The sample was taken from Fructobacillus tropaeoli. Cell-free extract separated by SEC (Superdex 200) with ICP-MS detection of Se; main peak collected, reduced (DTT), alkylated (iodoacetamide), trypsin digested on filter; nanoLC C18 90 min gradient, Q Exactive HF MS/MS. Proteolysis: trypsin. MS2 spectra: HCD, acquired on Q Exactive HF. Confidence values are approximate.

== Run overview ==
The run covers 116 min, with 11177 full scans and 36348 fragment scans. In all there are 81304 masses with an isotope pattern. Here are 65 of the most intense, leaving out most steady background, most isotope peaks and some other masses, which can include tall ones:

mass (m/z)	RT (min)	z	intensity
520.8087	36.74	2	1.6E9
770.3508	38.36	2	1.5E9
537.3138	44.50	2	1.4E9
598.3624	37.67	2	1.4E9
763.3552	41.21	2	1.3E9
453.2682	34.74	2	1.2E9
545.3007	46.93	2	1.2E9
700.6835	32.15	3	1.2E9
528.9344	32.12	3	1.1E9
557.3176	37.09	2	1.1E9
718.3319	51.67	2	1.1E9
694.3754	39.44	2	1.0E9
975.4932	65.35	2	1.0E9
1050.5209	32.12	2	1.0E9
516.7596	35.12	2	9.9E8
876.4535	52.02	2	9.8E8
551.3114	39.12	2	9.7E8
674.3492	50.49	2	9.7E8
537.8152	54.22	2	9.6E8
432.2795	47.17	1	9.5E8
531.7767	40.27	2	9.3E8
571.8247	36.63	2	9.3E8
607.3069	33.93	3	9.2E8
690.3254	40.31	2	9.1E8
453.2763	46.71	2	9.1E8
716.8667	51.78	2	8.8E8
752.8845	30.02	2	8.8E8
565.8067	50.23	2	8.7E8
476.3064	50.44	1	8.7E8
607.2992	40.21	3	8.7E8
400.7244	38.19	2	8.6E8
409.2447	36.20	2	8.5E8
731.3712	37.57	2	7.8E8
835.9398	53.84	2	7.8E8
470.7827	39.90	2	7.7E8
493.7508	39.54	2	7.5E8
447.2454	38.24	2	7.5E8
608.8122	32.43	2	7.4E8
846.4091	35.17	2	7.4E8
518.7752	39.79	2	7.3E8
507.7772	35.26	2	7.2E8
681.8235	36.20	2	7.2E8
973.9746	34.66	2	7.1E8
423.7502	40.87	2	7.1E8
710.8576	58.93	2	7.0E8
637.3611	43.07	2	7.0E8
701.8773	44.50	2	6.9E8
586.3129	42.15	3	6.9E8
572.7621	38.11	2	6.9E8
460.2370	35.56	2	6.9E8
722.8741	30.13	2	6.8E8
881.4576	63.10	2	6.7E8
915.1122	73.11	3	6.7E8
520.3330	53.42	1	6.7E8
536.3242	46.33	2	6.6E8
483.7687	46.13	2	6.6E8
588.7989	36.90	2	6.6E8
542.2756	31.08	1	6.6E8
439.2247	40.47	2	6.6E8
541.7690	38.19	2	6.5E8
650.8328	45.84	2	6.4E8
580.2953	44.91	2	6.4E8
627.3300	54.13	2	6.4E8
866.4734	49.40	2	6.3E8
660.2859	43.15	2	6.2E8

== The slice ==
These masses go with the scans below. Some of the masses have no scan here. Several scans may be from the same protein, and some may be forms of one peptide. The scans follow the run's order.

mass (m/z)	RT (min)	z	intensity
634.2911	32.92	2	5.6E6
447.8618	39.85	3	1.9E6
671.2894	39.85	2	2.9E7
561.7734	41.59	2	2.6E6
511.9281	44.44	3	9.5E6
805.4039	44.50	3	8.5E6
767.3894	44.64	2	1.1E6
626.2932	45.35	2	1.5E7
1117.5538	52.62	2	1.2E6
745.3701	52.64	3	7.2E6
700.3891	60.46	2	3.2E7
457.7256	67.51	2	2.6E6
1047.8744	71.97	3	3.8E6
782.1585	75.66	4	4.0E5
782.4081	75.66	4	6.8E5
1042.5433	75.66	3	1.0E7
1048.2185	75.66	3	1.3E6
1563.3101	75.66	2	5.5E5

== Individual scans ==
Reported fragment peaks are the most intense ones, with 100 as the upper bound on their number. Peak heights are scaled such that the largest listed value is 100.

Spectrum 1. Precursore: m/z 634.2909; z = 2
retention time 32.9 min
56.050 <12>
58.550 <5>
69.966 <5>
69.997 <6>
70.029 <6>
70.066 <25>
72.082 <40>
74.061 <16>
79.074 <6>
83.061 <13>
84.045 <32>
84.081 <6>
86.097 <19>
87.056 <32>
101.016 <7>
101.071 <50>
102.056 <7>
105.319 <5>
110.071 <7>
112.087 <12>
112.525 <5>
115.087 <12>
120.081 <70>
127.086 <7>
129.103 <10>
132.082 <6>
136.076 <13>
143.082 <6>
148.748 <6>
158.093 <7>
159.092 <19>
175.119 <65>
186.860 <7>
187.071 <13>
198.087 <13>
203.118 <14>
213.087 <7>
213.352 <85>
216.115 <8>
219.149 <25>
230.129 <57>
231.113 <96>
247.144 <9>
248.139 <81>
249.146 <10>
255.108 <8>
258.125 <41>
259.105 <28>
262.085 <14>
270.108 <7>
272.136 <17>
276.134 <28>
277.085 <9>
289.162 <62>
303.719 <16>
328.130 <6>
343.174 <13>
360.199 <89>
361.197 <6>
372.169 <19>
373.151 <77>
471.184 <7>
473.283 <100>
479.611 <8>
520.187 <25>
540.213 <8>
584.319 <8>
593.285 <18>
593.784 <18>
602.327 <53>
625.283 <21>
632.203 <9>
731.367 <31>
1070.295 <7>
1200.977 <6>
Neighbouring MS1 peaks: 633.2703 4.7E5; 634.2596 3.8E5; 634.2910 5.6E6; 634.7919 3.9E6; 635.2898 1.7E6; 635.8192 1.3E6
Proposed sequence: QFNM[Oxidation]EELANR [confident]
From: ATPase component (GlnQ) (FTRO_0041370, A0A3F3H1J5)
Peak assignments: 84.05 -> E-H2O immonium | 86.10 -> L/I immonium | 87.06 -> N immonium | 101.07 -> a1 | 102.06 -> E immonium | 112.09 -> R-NH3 immonium | 120.08 -> F immonium | 158.09 -> y1-NH3 | 175.12 -> y1 | 248.14 -> a2 | 258.13 -> b2-H2O | 259.11 -> b2-NH3 | 262.09 -> NM[Oxidation] internal | 272.14 -> y2-NH3 | 276.13 -> b2 | 277.09 -> M[Oxidation]E internal | 289.16 -> y2 | 343.17 -> y3-NH3 | 360.20 -> y3 | 372.17 -> b3-H2O | 373.15 -> b3-NH3 | 473.28 -> y4 | 520.19 -> b4-NH3 | 584.32 -> y5-H2O | 602.33 -> y5 | 625.28 -> parent-H2O++ | 731.37 -> y6

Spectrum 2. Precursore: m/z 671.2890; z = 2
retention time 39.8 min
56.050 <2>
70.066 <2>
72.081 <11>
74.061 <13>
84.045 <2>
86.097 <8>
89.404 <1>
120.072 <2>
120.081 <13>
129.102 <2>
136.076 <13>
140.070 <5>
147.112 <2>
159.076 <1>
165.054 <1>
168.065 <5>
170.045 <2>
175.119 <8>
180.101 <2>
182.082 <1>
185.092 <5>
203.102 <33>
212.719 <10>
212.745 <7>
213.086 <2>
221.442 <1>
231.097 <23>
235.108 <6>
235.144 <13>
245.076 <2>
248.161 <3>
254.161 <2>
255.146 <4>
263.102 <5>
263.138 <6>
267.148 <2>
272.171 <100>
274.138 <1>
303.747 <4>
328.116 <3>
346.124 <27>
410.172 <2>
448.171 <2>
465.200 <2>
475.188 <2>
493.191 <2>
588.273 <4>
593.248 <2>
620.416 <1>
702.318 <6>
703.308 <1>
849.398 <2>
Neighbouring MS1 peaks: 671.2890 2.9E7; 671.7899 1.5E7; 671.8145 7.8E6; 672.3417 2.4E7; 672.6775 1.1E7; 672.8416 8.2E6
Proposed sequence: TEDFFNSNDPR [confident]
From: ATPase component (GlnQ) (FTRO_0041370, A0A3F3H1J5)
Peak assignments: 70.07 -> P immonium | 74.06 -> a1 | 84.05 -> E-H2O immonium | 120.08 -> F immonium | 175.12 -> y1 | 203.10 -> a2 | 213.09 -> b2-H2O | 231.10 -> b2 | 235.11 -> DF-CO internal | 245.08 -> ED internal | 254.16 -> y2-H2O | 255.15 -> y2-NH3 | 263.10 -> DF internal | 272.17 -> y2 | 328.12 -> b3-H2O | 346.12 -> b3 | 410.17 -> DFF internal | 465.20 -> a4 | 493.19 -> b4 | 588.27 -> y5 | 702.32 -> y6

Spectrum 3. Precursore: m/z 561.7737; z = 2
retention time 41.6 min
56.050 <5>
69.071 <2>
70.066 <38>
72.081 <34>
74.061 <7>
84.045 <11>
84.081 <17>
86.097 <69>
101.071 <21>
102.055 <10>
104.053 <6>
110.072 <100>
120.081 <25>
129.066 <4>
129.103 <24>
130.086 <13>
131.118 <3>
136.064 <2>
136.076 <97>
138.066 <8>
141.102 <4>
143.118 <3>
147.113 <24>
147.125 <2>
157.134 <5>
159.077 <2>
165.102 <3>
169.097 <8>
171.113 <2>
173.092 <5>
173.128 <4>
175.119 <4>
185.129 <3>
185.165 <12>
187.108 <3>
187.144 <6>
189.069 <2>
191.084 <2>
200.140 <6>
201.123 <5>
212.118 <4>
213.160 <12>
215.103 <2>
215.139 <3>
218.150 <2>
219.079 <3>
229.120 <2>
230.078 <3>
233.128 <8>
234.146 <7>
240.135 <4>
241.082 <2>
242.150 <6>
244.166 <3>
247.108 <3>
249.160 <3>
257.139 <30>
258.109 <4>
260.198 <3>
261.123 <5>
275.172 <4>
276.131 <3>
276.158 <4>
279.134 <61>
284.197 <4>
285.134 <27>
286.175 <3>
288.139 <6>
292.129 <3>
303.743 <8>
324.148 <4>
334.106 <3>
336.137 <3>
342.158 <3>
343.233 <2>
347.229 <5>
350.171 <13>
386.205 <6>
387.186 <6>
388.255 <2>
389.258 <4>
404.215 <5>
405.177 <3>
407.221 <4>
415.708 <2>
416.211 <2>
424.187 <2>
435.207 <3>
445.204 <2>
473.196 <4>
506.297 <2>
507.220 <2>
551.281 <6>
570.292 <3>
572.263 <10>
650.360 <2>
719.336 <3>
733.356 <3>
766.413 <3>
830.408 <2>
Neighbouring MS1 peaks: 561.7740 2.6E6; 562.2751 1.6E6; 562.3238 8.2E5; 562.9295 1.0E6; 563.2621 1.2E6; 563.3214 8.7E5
Proposed sequence: HFGMVFQEK [confident]
From: ATPase component (GlnQ) (FTRO_0041370, A0A3F3H1J5)
Peak assignments: 72.08 -> V immonium | 84.05 -> E-H2O immonium | 84.08 -> K-NH3 immonium | 101.07 -> Q immonium | 102.06 -> E immonium | 104.05 -> M immonium | 110.07 -> H immonium | 120.08 -> F immonium | 129.10 -> y1-H2O | 130.09 -> y1-NH3 | 147.11 -> y1 | 257.14 -> a2 | 276.16 -> y2 | 285.13 -> b2 | 288.14 -> GMV internal | 324.15 -> b3-H2O | 336.14 -> FGM internal | 342.16 -> b3 | 386.21 -> y3-H2O | 387.19 -> y3-NH3 | 404.22 -> y3 | 405.18 -> FQE internal | 435.21 -> FGMV internal | 445.20 -> a4 | 473.20 -> b4 | 551.28 -> y4 | 572.26 -> b5 | 650.36 -> y5 | 719.34 -> b6

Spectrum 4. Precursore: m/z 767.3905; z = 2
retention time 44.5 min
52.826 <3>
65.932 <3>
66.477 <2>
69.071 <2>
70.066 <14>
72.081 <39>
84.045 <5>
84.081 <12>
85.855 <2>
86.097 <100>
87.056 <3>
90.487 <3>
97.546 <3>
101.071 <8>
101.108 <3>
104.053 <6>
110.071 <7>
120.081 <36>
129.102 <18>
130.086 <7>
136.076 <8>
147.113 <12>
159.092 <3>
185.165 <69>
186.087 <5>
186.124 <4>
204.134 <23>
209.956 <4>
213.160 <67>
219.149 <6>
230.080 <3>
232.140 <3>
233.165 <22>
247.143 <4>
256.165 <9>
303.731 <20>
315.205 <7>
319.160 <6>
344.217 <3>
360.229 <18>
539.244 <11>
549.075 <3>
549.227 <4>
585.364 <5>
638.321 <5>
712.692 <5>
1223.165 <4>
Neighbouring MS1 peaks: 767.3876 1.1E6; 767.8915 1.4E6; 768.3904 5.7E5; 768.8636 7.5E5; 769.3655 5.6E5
Proposed sequence: IVFIDNGHVGYDGK [confident]
From: ATPase component (GlnQ) (FTRO_0041370, A0A3F3H1J5)
Peak assignments: 72.08 -> V immonium | 84.08 -> K-NH3 immonium | 86.10 -> L/I immonium | 87.06 -> N immonium | 101.11 -> K immonium | 110.07 -> H immonium | 120.08 -> F immonium | 129.10 -> y1-H2O | 130.09 -> y1-NH3 | 136.08 -> Y immonium | 147.11 -> y1 | 185.17 -> a2 | 186.12 -> y2-H2O | 204.13 -> y2 | 213.16 -> b2 | 219.15 -> VF-CO internal | 247.14 -> VF internal | 319.16 -> y3 | 360.23 -> b3 | 539.24 -> y5 | 638.32 -> y6

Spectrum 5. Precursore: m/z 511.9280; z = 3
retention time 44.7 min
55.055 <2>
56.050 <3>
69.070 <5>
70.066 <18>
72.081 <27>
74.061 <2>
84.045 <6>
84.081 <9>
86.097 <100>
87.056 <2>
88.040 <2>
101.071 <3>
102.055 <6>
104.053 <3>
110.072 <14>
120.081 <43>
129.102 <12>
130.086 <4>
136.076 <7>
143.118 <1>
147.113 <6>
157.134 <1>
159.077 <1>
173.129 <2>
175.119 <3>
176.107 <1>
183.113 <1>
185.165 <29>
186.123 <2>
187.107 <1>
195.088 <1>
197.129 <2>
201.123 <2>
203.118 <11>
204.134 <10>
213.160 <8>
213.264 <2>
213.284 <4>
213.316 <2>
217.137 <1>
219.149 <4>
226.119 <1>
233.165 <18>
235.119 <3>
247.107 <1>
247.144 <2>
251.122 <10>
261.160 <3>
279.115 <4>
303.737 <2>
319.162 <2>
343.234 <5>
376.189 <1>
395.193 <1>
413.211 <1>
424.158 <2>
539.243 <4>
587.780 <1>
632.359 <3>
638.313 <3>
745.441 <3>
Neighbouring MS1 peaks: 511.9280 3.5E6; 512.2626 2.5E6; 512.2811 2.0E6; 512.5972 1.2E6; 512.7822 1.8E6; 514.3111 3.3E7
The same neutral mass as scan 4, at another charge and at about the same time. Shared peaks include scan 4's b2, y1, y2, y3, y5 and y6.
Proposed sequence: IVFIDNGHVGYDGK [confident]
From: ATPase component (GlnQ) (FTRO_0041370, A0A3F3H1J5)
Peak assignments: 72.08 -> V immonium | 74.06 -> y1++ | 84.08 -> K-NH3 immonium | 86.10 -> L/I immonium | 87.06 -> N immonium | 88.04 -> D immonium | 110.07 -> H immonium | 120.08 -> F immonium | 129.10 -> y1-H2O | 130.09 -> y1-NH3 | 136.08 -> Y immonium | 147.11 -> y1 | 185.17 -> a2 | 186.12 -> y2-H2O | 187.11 -> y2-NH3 | 195.09 -> GH internal | 204.13 -> y2 | 213.16 -> b2 | 219.15 -> VF-CO internal | 233.17 -> FI-CO internal | 247.14 -> VF internal | 261.16 -> FI internal | 319.16 -> y3 | 376.19 -> FID internal | 424.16 -> DNGH internal | 539.24 -> y5 | 587.78 -> y11++ | 638.31 -> y6

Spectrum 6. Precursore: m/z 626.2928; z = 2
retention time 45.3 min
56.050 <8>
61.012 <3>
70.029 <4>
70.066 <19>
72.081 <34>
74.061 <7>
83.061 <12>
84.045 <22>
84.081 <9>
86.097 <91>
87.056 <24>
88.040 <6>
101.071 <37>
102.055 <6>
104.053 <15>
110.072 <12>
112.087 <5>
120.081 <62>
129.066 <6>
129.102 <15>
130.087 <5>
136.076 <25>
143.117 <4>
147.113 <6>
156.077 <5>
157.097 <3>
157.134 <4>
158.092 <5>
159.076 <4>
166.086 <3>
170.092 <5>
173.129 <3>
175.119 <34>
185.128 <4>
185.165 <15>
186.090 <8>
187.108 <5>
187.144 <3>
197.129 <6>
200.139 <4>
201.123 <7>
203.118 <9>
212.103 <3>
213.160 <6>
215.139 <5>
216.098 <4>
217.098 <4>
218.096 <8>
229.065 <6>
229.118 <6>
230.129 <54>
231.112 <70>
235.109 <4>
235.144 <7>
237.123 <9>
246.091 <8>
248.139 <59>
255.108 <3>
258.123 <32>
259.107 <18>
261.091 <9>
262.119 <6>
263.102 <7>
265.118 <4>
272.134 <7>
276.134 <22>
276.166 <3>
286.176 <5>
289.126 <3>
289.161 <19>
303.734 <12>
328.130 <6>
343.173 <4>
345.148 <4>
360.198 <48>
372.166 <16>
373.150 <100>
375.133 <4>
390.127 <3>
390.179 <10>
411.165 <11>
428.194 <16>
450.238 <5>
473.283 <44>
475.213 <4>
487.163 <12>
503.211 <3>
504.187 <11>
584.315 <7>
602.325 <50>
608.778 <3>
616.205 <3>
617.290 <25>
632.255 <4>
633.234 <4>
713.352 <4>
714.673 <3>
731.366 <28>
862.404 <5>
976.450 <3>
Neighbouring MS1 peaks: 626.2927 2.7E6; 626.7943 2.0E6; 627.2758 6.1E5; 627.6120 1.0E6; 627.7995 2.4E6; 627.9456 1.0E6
Compared with scan 1, this peptide measures about 16.00 Da lighter. Recurring here: that scan's b2, y1, y2, y3, y4, y5 and y6.
Proposed sequence: QFNMEELANR [confident]
From: ATPase component (GlnQ) (FTRO_0041370, A0A3F3H1J5)
Peak assignments: 84.05 -> E-H2O immonium | 86.10 -> L/I immonium | 87.06 -> N immonium | 101.07 -> a1 | 102.06 -> E immonium | 104.05 -> M immonium | 112.09 -> R-NH3 immonium | 120.08 -> F immonium | 157.13 -> LA-CO internal | 158.09 -> y1-NH3 | 175.12 -> y1 | 185.13 -> LA internal | 218.10 -> NM-CO internal | 246.09 -> NM internal | 248.14 -> a2 | 258.12 -> b2-H2O | 259.11 -> b2-NH3 | 261.09 -> ME internal | 262.12 -> FN internal | 272.13 -> y2-NH3 | 276.13 -> b2 | 289.16 -> y2 | 343.17 -> y3-NH3 | 360.20 -> y3 | 372.17 -> b3-H2O | 373.15 -> b3-NH3 | 375.13 -> NME internal | 390.18 -> b3 | 473.28 -> y4 | 503.21 -> b4-H2O | 504.19 -> b4-NH3 | 584.32 -> y5-H2O | 602.33 -> y5 | 617.29 -> parent-H2O++ | 633.23 -> b5-NH3 | 713.35 -> y6-H2O | 731.37 -> y6 | 862.40 -> y7 | 976.45 -> y8

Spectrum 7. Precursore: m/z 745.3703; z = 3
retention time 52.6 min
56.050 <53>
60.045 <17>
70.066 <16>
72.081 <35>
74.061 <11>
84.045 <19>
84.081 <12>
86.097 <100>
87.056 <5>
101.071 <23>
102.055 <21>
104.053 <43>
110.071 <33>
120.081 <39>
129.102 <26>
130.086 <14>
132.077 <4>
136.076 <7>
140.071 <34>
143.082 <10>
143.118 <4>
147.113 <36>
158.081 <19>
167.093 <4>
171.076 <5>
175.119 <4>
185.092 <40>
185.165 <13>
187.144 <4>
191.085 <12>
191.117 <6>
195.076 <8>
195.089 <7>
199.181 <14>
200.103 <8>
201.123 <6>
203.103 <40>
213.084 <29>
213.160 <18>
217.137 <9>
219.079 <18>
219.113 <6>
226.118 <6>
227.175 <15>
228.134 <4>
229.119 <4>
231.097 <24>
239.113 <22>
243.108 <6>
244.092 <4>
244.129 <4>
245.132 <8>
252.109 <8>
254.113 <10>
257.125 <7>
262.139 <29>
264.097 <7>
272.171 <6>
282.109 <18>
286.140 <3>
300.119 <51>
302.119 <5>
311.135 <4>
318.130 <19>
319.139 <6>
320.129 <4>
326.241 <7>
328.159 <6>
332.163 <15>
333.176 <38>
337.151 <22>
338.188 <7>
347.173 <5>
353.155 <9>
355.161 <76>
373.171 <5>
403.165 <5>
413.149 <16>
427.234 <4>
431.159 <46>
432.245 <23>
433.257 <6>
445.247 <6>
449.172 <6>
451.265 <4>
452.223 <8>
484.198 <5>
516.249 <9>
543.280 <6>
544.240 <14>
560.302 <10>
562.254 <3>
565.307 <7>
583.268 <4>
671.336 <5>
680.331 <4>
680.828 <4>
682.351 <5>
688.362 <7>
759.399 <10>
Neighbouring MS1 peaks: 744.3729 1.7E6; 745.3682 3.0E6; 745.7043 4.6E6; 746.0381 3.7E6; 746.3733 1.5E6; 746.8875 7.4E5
Proposed sequence: ETSMIIVTHNMAFAQQVADK [confident]
From: ATPase component (GlnQ) (FTRO_0041370, A0A3F3H1J5)
Peak assignments: 60.05 -> S immonium | 72.08 -> V immonium | 74.06 -> y1++ | 84.05 -> E-H2O immonium | 84.08 -> K-NH3 immonium | 86.10 -> L/I immonium | 87.06 -> N immonium | 101.07 -> Q immonium | 102.06 -> a1 | 104.05 -> M immonium | 110.07 -> H immonium | 120.08 -> F immonium | 129.10 -> y1-H2O | 130.09 -> y1-NH3 | 147.11 -> y1 | 167.09 -> y3++ | 185.17 -> IV-CO internal | 191.09 -> SM-CO internal | 191.12 -> AF-CO internal | 199.18 -> II-CO internal | 200.10 -> AQ internal | 201.12 -> VT internal | 203.10 -> a2 | 213.08 -> b2-H2O | 213.16 -> IV internal | 217.14 -> MI-CO internal | 219.08 -> SM internal | 219.11 -> AF internal | 227.18 -> II internal | 228.13 -> QV internal | 231.10 -> b2 | 239.11 -> TH internal | 244.13 -> y2-H2O | 245.13 -> MI internal | 252.11 -> HN internal | 257.13 -> QQ internal | 262.14 -> y2 | 286.14 -> VAD internal | 300.12 -> b3-H2O | 302.12 -> TSM-H2O internal | 318.13 -> b3 | 320.13 -> TSM internal | 326.24 -> IIV internal | 328.16 -> AQQ internal | 332.16 -> SMI internal | 333.18 -> y3 | 347.17 -> FAQ internal | 353.16 -> THN internal | 431.16 -> b4-H2O | 432.25 -> y4 | 445.25 -> SMII internal | 449.17 -> b4 | 451.27 -> IVTH internal | 452.22 -> VTHN internal | 484.20 -> THNM internal | 543.28 -> y5-NH3 | 544.24 -> b5-H2O | 560.30 -> y5 | 562.25 -> b5 | 671.34 -> y6-NH3 | 680.33 -> y12++ | 680.83 -> y12++ iso1 | 688.36 -> y6 | 759.40 -> y7

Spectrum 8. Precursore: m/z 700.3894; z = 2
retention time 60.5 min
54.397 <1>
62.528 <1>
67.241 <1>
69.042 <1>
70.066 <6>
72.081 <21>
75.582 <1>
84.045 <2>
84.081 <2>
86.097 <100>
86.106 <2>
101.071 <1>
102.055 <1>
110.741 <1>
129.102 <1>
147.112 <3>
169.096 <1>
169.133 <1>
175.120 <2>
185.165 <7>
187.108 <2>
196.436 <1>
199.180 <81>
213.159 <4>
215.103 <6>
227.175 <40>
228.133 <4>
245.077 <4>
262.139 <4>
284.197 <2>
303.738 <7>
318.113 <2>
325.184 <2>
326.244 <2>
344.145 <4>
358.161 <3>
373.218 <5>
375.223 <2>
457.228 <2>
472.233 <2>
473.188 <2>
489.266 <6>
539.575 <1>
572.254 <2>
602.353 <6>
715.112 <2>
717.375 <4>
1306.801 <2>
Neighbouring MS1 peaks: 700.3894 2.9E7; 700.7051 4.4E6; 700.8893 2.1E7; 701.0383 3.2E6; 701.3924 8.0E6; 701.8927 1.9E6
Proposed sequence: LIVDELDLNLDK [confident]
From: ATPase component (GlnQ) (FTRO_0041370, A0A3F3H1J5)
Peak assignments: 72.08 -> V immonium | 84.05 -> E-H2O immonium | 84.08 -> K-NH3 immonium | 86.10 -> L/I immonium | 102.06 -> E immonium | 129.10 -> y1-H2O | 147.11 -> y1 | 185.17 -> IV-CO internal | 187.11 -> VD-CO internal | 199.18 -> a2 | 213.16 -> IV internal | 215.10 -> VD internal | 227.18 -> b2 | 228.13 -> LN internal | 245.08 -> DE internal | 262.14 -> y2 | 326.24 -> b3 | 344.15 -> VDE internal | 358.16 -> DEL internal | 375.22 -> y3 | 457.23 -> IVDE internal | 473.19 -> DELD internal | 489.27 -> y4 | 602.35 -> y5 | 717.38 -> y6

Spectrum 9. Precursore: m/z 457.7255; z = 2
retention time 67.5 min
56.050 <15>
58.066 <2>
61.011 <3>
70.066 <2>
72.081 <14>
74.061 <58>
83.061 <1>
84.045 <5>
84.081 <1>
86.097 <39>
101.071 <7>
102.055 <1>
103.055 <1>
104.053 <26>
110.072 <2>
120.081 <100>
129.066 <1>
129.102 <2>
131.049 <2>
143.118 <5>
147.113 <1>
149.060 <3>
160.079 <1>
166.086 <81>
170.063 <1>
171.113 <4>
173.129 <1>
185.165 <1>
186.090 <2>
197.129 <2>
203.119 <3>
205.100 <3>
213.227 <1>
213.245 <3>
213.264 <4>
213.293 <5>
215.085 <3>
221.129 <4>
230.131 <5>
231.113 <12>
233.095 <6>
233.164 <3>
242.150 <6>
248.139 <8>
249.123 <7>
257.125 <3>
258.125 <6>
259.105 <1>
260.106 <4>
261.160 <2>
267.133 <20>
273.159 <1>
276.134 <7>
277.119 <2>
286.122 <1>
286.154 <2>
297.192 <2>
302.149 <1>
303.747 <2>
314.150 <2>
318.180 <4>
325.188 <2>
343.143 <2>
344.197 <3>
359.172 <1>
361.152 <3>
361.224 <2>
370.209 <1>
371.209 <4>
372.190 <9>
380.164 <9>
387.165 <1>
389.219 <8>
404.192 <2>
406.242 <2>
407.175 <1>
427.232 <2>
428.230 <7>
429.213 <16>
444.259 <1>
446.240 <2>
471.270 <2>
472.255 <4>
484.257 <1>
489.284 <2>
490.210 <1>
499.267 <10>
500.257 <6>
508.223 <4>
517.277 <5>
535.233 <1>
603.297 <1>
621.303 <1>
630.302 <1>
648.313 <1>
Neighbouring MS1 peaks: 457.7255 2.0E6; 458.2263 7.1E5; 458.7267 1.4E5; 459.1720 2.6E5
Proposed sequence: QFLGAMTF [probable]
From: ATPase component (GlnQ) (FTRO_0041370, A0A3F3H1J5)
Peak assignments: 74.06 -> T immonium | 84.05 -> Q-NH3 immonium | 86.10 -> L/I immonium | 101.07 -> a1 | 104.05 -> M immonium | 120.08 -> F immonium | 129.07 -> GA internal | 143.12 -> LG-CO internal | 166.09 -> y1 | 171.11 -> LG internal | 205.10 -> MT-CO internal | 215.09 -> MT-H2O internal | 233.10 -> MT internal | 233.16 -> FL-CO internal | 242.15 -> LGA internal | 248.14 -> a2 | 249.12 -> y2-H2O | 258.13 -> b2-H2O | 259.11 -> b2-NH3 | 260.11 -> GAM internal | 261.16 -> FL internal | 267.13 -> y2 | 276.13 -> b2 | 318.18 -> FLG internal | 361.15 -> GAMT internal | 361.22 -> a3 | 371.21 -> b3-H2O | 372.19 -> b3-NH3 | 380.16 -> y3-H2O | 389.22 -> b3 | 428.23 -> b4-H2O | 429.21 -> b4-NH3 | 446.24 -> b4 | 489.28 -> a5 | 499.27 -> b5-H2O | 508.22 -> y5-H2O | 517.28 -> b5 | 621.30 -> y6-H2O | 630.30 -> b6-H2O | 648.31 -> b6

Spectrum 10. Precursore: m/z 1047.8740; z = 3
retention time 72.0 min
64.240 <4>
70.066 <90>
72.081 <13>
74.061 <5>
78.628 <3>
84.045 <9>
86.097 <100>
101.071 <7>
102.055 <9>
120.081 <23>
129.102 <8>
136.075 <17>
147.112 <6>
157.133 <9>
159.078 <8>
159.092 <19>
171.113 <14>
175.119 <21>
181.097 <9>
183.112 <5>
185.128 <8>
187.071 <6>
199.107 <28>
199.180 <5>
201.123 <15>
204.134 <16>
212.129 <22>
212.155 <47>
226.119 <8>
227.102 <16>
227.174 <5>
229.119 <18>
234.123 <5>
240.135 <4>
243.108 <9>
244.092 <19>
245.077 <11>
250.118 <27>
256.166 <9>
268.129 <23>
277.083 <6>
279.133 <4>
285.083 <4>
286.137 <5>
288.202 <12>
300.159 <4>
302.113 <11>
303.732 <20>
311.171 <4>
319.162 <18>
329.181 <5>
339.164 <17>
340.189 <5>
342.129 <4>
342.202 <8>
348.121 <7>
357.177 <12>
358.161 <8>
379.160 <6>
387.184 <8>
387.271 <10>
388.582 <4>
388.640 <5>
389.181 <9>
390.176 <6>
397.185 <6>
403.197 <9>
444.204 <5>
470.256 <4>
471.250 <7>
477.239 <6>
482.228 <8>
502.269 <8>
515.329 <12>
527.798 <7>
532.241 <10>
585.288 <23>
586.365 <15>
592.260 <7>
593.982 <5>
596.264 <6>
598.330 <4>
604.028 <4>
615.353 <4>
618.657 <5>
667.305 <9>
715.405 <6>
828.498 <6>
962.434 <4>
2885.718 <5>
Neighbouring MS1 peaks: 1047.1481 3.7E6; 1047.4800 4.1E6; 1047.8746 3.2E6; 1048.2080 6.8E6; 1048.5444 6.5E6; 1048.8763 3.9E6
Proposed sequence: ALAM[Oxidation]EPQYLLLDEPTSALDPELEAQVLR [probable]
From: ATPase component (GlnQ) (FTRO_0041370, A0A3F3H1J5)
Peak assignments: 70.07 -> P immonium | 72.08 -> V immonium | 74.06 -> T immonium | 84.05 -> E-H2O immonium | 86.10 -> L/I immonium | 101.07 -> Q immonium | 102.06 -> E immonium | 136.08 -> Y immonium | 157.13 -> a2 | 175.12 -> y1 | 185.13 -> b2 | 256.17 -> b3 | 268.13 -> PTS-H2O internal | 286.14 -> PTS internal | 288.20 -> y2 | 342.13 -> DEP internal | 342.20 -> LLD internal | 348.12 -> AM[Oxidation]E internal | 357.18 -> PTSA internal | 358.16 -> LDE internal | 387.18 -> SALD internal | 387.27 -> y3 | 389.18 -> PQY internal | 403.20 -> b4 | 515.33 -> y4 | 527.80 -> y9++ | 532.24 -> b5 | 585.29 -> PTSALD internal | 586.37 -> y5 | 715.41 -> y6 | 828.50 -> y7

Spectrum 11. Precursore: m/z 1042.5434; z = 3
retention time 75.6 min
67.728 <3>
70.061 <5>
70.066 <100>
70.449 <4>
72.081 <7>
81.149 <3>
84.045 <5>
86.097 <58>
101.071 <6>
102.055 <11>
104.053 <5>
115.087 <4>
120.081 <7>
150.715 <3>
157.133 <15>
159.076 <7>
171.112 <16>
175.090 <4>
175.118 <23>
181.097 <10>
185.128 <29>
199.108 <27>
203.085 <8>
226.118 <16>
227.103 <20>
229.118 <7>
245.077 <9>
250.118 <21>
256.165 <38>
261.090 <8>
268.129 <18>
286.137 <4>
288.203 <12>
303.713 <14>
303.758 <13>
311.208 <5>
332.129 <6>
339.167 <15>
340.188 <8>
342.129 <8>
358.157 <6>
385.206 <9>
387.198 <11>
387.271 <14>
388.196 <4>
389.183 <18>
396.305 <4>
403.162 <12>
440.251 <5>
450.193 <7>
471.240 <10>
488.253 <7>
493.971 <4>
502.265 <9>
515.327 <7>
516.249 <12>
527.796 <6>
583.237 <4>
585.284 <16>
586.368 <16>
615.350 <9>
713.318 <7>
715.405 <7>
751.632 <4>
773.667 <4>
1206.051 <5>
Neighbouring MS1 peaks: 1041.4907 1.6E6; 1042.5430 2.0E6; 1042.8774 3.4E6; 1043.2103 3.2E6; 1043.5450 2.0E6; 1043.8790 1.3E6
Relative to scan 10, this peptide measures about 15.99 Da lighter. The peaks in common include that scan's b3, y1, y2, y3, y4, y5, y6 and y9++. Shifted by that mass: that scan's b5 to 516.25.
Proposed sequence: ALAMEPQYLLLDEPTSALDPELEAQVLR [probable]
From: ATPase component (GlnQ) (FTRO_0041370, A0A3F3H1J5)
Peak assignments: 70.07 -> P immonium | 72.08 -> V immonium | 84.05 -> E-H2O immonium | 86.10 -> L/I immonium | 101.07 -> Q immonium | 102.06 -> E immonium | 104.05 -> M immonium | 157.13 -> a2 | 159.08 -> SA internal | 171.11 -> PT-CO internal | 175.09 -> AM-CO internal | 175.12 -> y1 | 181.10 -> PT-H2O internal | 185.13 -> b2 | 199.11 -> PT internal | 203.09 -> AM internal | 226.12 -> PQ internal | 227.10 -> EP internal | 229.12 -> LD internal | 245.08 -> DE internal | 256.17 -> b3 | 261.09 -> ME internal | 268.13 -> PTS-H2O internal | 286.14 -> PTS internal | 288.20 -> y2 | 332.13 -> AME internal | 340.19 -> PEL internal | 342.13 -> DEP internal | 387.27 -> y3 | 389.18 -> PQY internal | 488.25 -> a5 | 502.27 -> PQYL internal | 515.33 -> y4 | 516.25 -> b5 | 527.80 -> y9++ | 585.28 -> PTSALD internal | 586.37 -> y5 | 615.35 -> PQYLL internal | 715.41 -> y6

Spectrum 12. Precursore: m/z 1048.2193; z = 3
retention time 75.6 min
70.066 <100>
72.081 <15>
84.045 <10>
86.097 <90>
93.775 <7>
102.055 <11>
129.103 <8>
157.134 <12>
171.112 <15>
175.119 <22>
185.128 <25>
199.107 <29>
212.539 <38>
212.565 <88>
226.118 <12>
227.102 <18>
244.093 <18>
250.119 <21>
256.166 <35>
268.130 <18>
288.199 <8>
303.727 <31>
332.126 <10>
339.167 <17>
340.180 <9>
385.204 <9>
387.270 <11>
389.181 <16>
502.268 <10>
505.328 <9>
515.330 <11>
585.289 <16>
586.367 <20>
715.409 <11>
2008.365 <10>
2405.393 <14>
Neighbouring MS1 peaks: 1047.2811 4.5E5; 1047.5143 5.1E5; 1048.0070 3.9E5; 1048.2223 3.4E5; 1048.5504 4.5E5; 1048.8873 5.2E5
Proposed sequence: ALAM[Oxidation]EPQYLLLDEPTSALDPELEAQVLR selected as M+1 [probable]
From: ATPase component (GlnQ) (FTRO_0041370, A0A3F3H1J5)
Peak assignments: 70.07 -> P immonium | 72.08 -> V immonium | 84.05 -> E-H2O immonium | 86.10 -> L/I immonium | 102.06 -> E immonium | 157.13 -> a2 | 171.11 -> PT-CO internal | 175.12 -> y1 | 185.13 -> b2 | 199.11 -> PT internal | 226.12 -> PQ internal | 227.10 -> EP internal | 256.17 -> b3 | 288.20 -> y2 | 387.27 -> y3 | 389.18 -> PQY internal | 502.27 -> PQYL internal | 515.33 -> y4 | 585.29 -> PTSALD internal | 586.37 -> y5 | 715.41 -> y6

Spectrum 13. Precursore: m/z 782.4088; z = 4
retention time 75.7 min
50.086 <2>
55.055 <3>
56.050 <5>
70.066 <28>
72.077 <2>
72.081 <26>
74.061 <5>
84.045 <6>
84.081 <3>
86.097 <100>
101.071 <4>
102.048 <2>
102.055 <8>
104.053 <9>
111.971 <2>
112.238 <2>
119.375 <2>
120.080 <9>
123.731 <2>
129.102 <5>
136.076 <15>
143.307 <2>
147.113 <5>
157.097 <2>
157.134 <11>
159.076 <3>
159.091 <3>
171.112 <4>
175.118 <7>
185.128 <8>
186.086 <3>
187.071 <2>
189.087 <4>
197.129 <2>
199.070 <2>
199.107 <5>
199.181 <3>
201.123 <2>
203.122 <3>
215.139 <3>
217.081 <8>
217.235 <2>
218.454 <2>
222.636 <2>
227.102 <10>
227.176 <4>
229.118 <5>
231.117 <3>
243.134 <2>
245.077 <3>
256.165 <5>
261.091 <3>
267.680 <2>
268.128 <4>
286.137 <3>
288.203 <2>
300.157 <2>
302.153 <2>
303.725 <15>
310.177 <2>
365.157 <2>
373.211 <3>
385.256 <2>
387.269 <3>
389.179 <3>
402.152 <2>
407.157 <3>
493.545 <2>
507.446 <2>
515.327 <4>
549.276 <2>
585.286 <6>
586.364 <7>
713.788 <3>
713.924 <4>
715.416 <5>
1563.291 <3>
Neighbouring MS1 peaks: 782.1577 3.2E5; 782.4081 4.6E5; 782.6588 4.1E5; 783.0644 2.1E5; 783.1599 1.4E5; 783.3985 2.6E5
Proposed sequence: ALAMEPQYLLLDEPTSALDPELEAQVLR selected as M+1 [probable]
From: ATPase component (GlnQ) (FTRO_0041370, A0A3F3H1J5)
Peak assignments: 70.07 -> P immonium | 72.08 -> V immonium | 74.06 -> T immonium | 84.05 -> E-H2O immonium | 86.10 -> L/I immonium | 101.07 -> Q immonium | 102.06 -> E immonium | 104.05 -> M immonium | 136.08 -> Y immonium | 157.13 -> a2 | 159.08 -> SA internal | 171.11 -> PT-CO internal | 175.12 -> y1 | 185.13 -> b2 | 189.09 -> TS internal | 199.11 -> PT internal | 199.18 -> LL-CO internal | 201.12 -> LD-CO internal | 215.14 -> EL-CO internal | 217.08 -> DE-CO internal | 227.10 -> EP internal | 227.18 -> LL internal | 229.12 -> LD internal | 243.13 -> EL internal | 245.08 -> DE internal | 256.17 -> b3 | 261.09 -> ME internal | 268.13 -> PTS-H2O internal | 286.14 -> PTS internal | 288.20 -> y2 | 387.27 -> y3 | 389.18 -> PQY internal | 515.33 -> y4 | 585.29 -> PTSALD internal | 586.36 -> y5 | 1563.29 -> parent++

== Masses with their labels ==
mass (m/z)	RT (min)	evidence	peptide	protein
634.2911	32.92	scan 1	QFNM[Oxidation]EELANR	ATPase component (GlnQ) (A0A3F3H1J5)
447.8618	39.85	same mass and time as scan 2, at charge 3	TEDFFNSNDPR	ATPase component (GlnQ) (A0A3F3H1J5)
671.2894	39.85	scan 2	TEDFFNSNDPR	ATPase component (GlnQ) (A0A3F3H1J5)
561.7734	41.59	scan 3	HFGMVFQEK	ATPase component (GlnQ) (A0A3F3H1J5)
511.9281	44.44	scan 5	IVFIDNGHVGYDGK	ATPase component (GlnQ) (A0A3F3H1J5)
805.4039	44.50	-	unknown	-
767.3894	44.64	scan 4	IVFIDNGHVGYDGK	ATPase component (GlnQ) (A0A3F3H1J5)
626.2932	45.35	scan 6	QFNMEELANR	ATPase component (GlnQ) (A0A3F3H1J5)
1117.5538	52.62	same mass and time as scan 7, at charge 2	ETSMIIVTHNMAFAQQVADK	ATPase component (GlnQ) (A0A3F3H1J5)
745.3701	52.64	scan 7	ETSMIIVTHNMAFAQQVADK	ATPase component (GlnQ) (A0A3F3H1J5)
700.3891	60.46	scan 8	LIVDELDLNLDK	ATPase component (GlnQ) (A0A3F3H1J5)
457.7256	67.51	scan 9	QFLGAMTF	ATPase component (GlnQ) (A0A3F3H1J5)
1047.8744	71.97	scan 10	ALAM[Oxidation]EPQYLLLDEPTSALDPELEAQVLR	ATPase component (GlnQ) (A0A3F3H1J5)
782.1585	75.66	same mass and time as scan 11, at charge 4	ALAMEPQYLLLDEPTSALDPELEAQVLR	ATPase component (GlnQ) (A0A3F3H1J5)
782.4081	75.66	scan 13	ALAMEPQYLLLDEPTSALDPELEAQVLR selected as M+1	ATPase component (GlnQ) (A0A3F3H1J5)
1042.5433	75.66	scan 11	ALAMEPQYLLLDEPTSALDPELEAQVLR	ATPase component (GlnQ) (A0A3F3H1J5)
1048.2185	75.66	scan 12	ALAM[Oxidation]EPQYLLLDEPTSALDPELEAQVLR selected as M+1	ATPase component (GlnQ) (A0A3F3H1J5)
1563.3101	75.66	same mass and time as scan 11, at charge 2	ALAMEPQYLLLDEPTSALDPELEAQVLR	ATPase component (GlnQ) (A0A3F3H1J5)

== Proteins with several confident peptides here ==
- Scans 1, 2, 3, 4, 5, 6, 7, 8, 9, 10, 11, 12 and 13: 8 peptides of ATPase component (GlnQ) (FTRO_0041370, A0A3F3H1J5). These scans cover residues 58-69, 82-90, 127-136, 154-181, 190-234 and 237-244 of its 244 residues.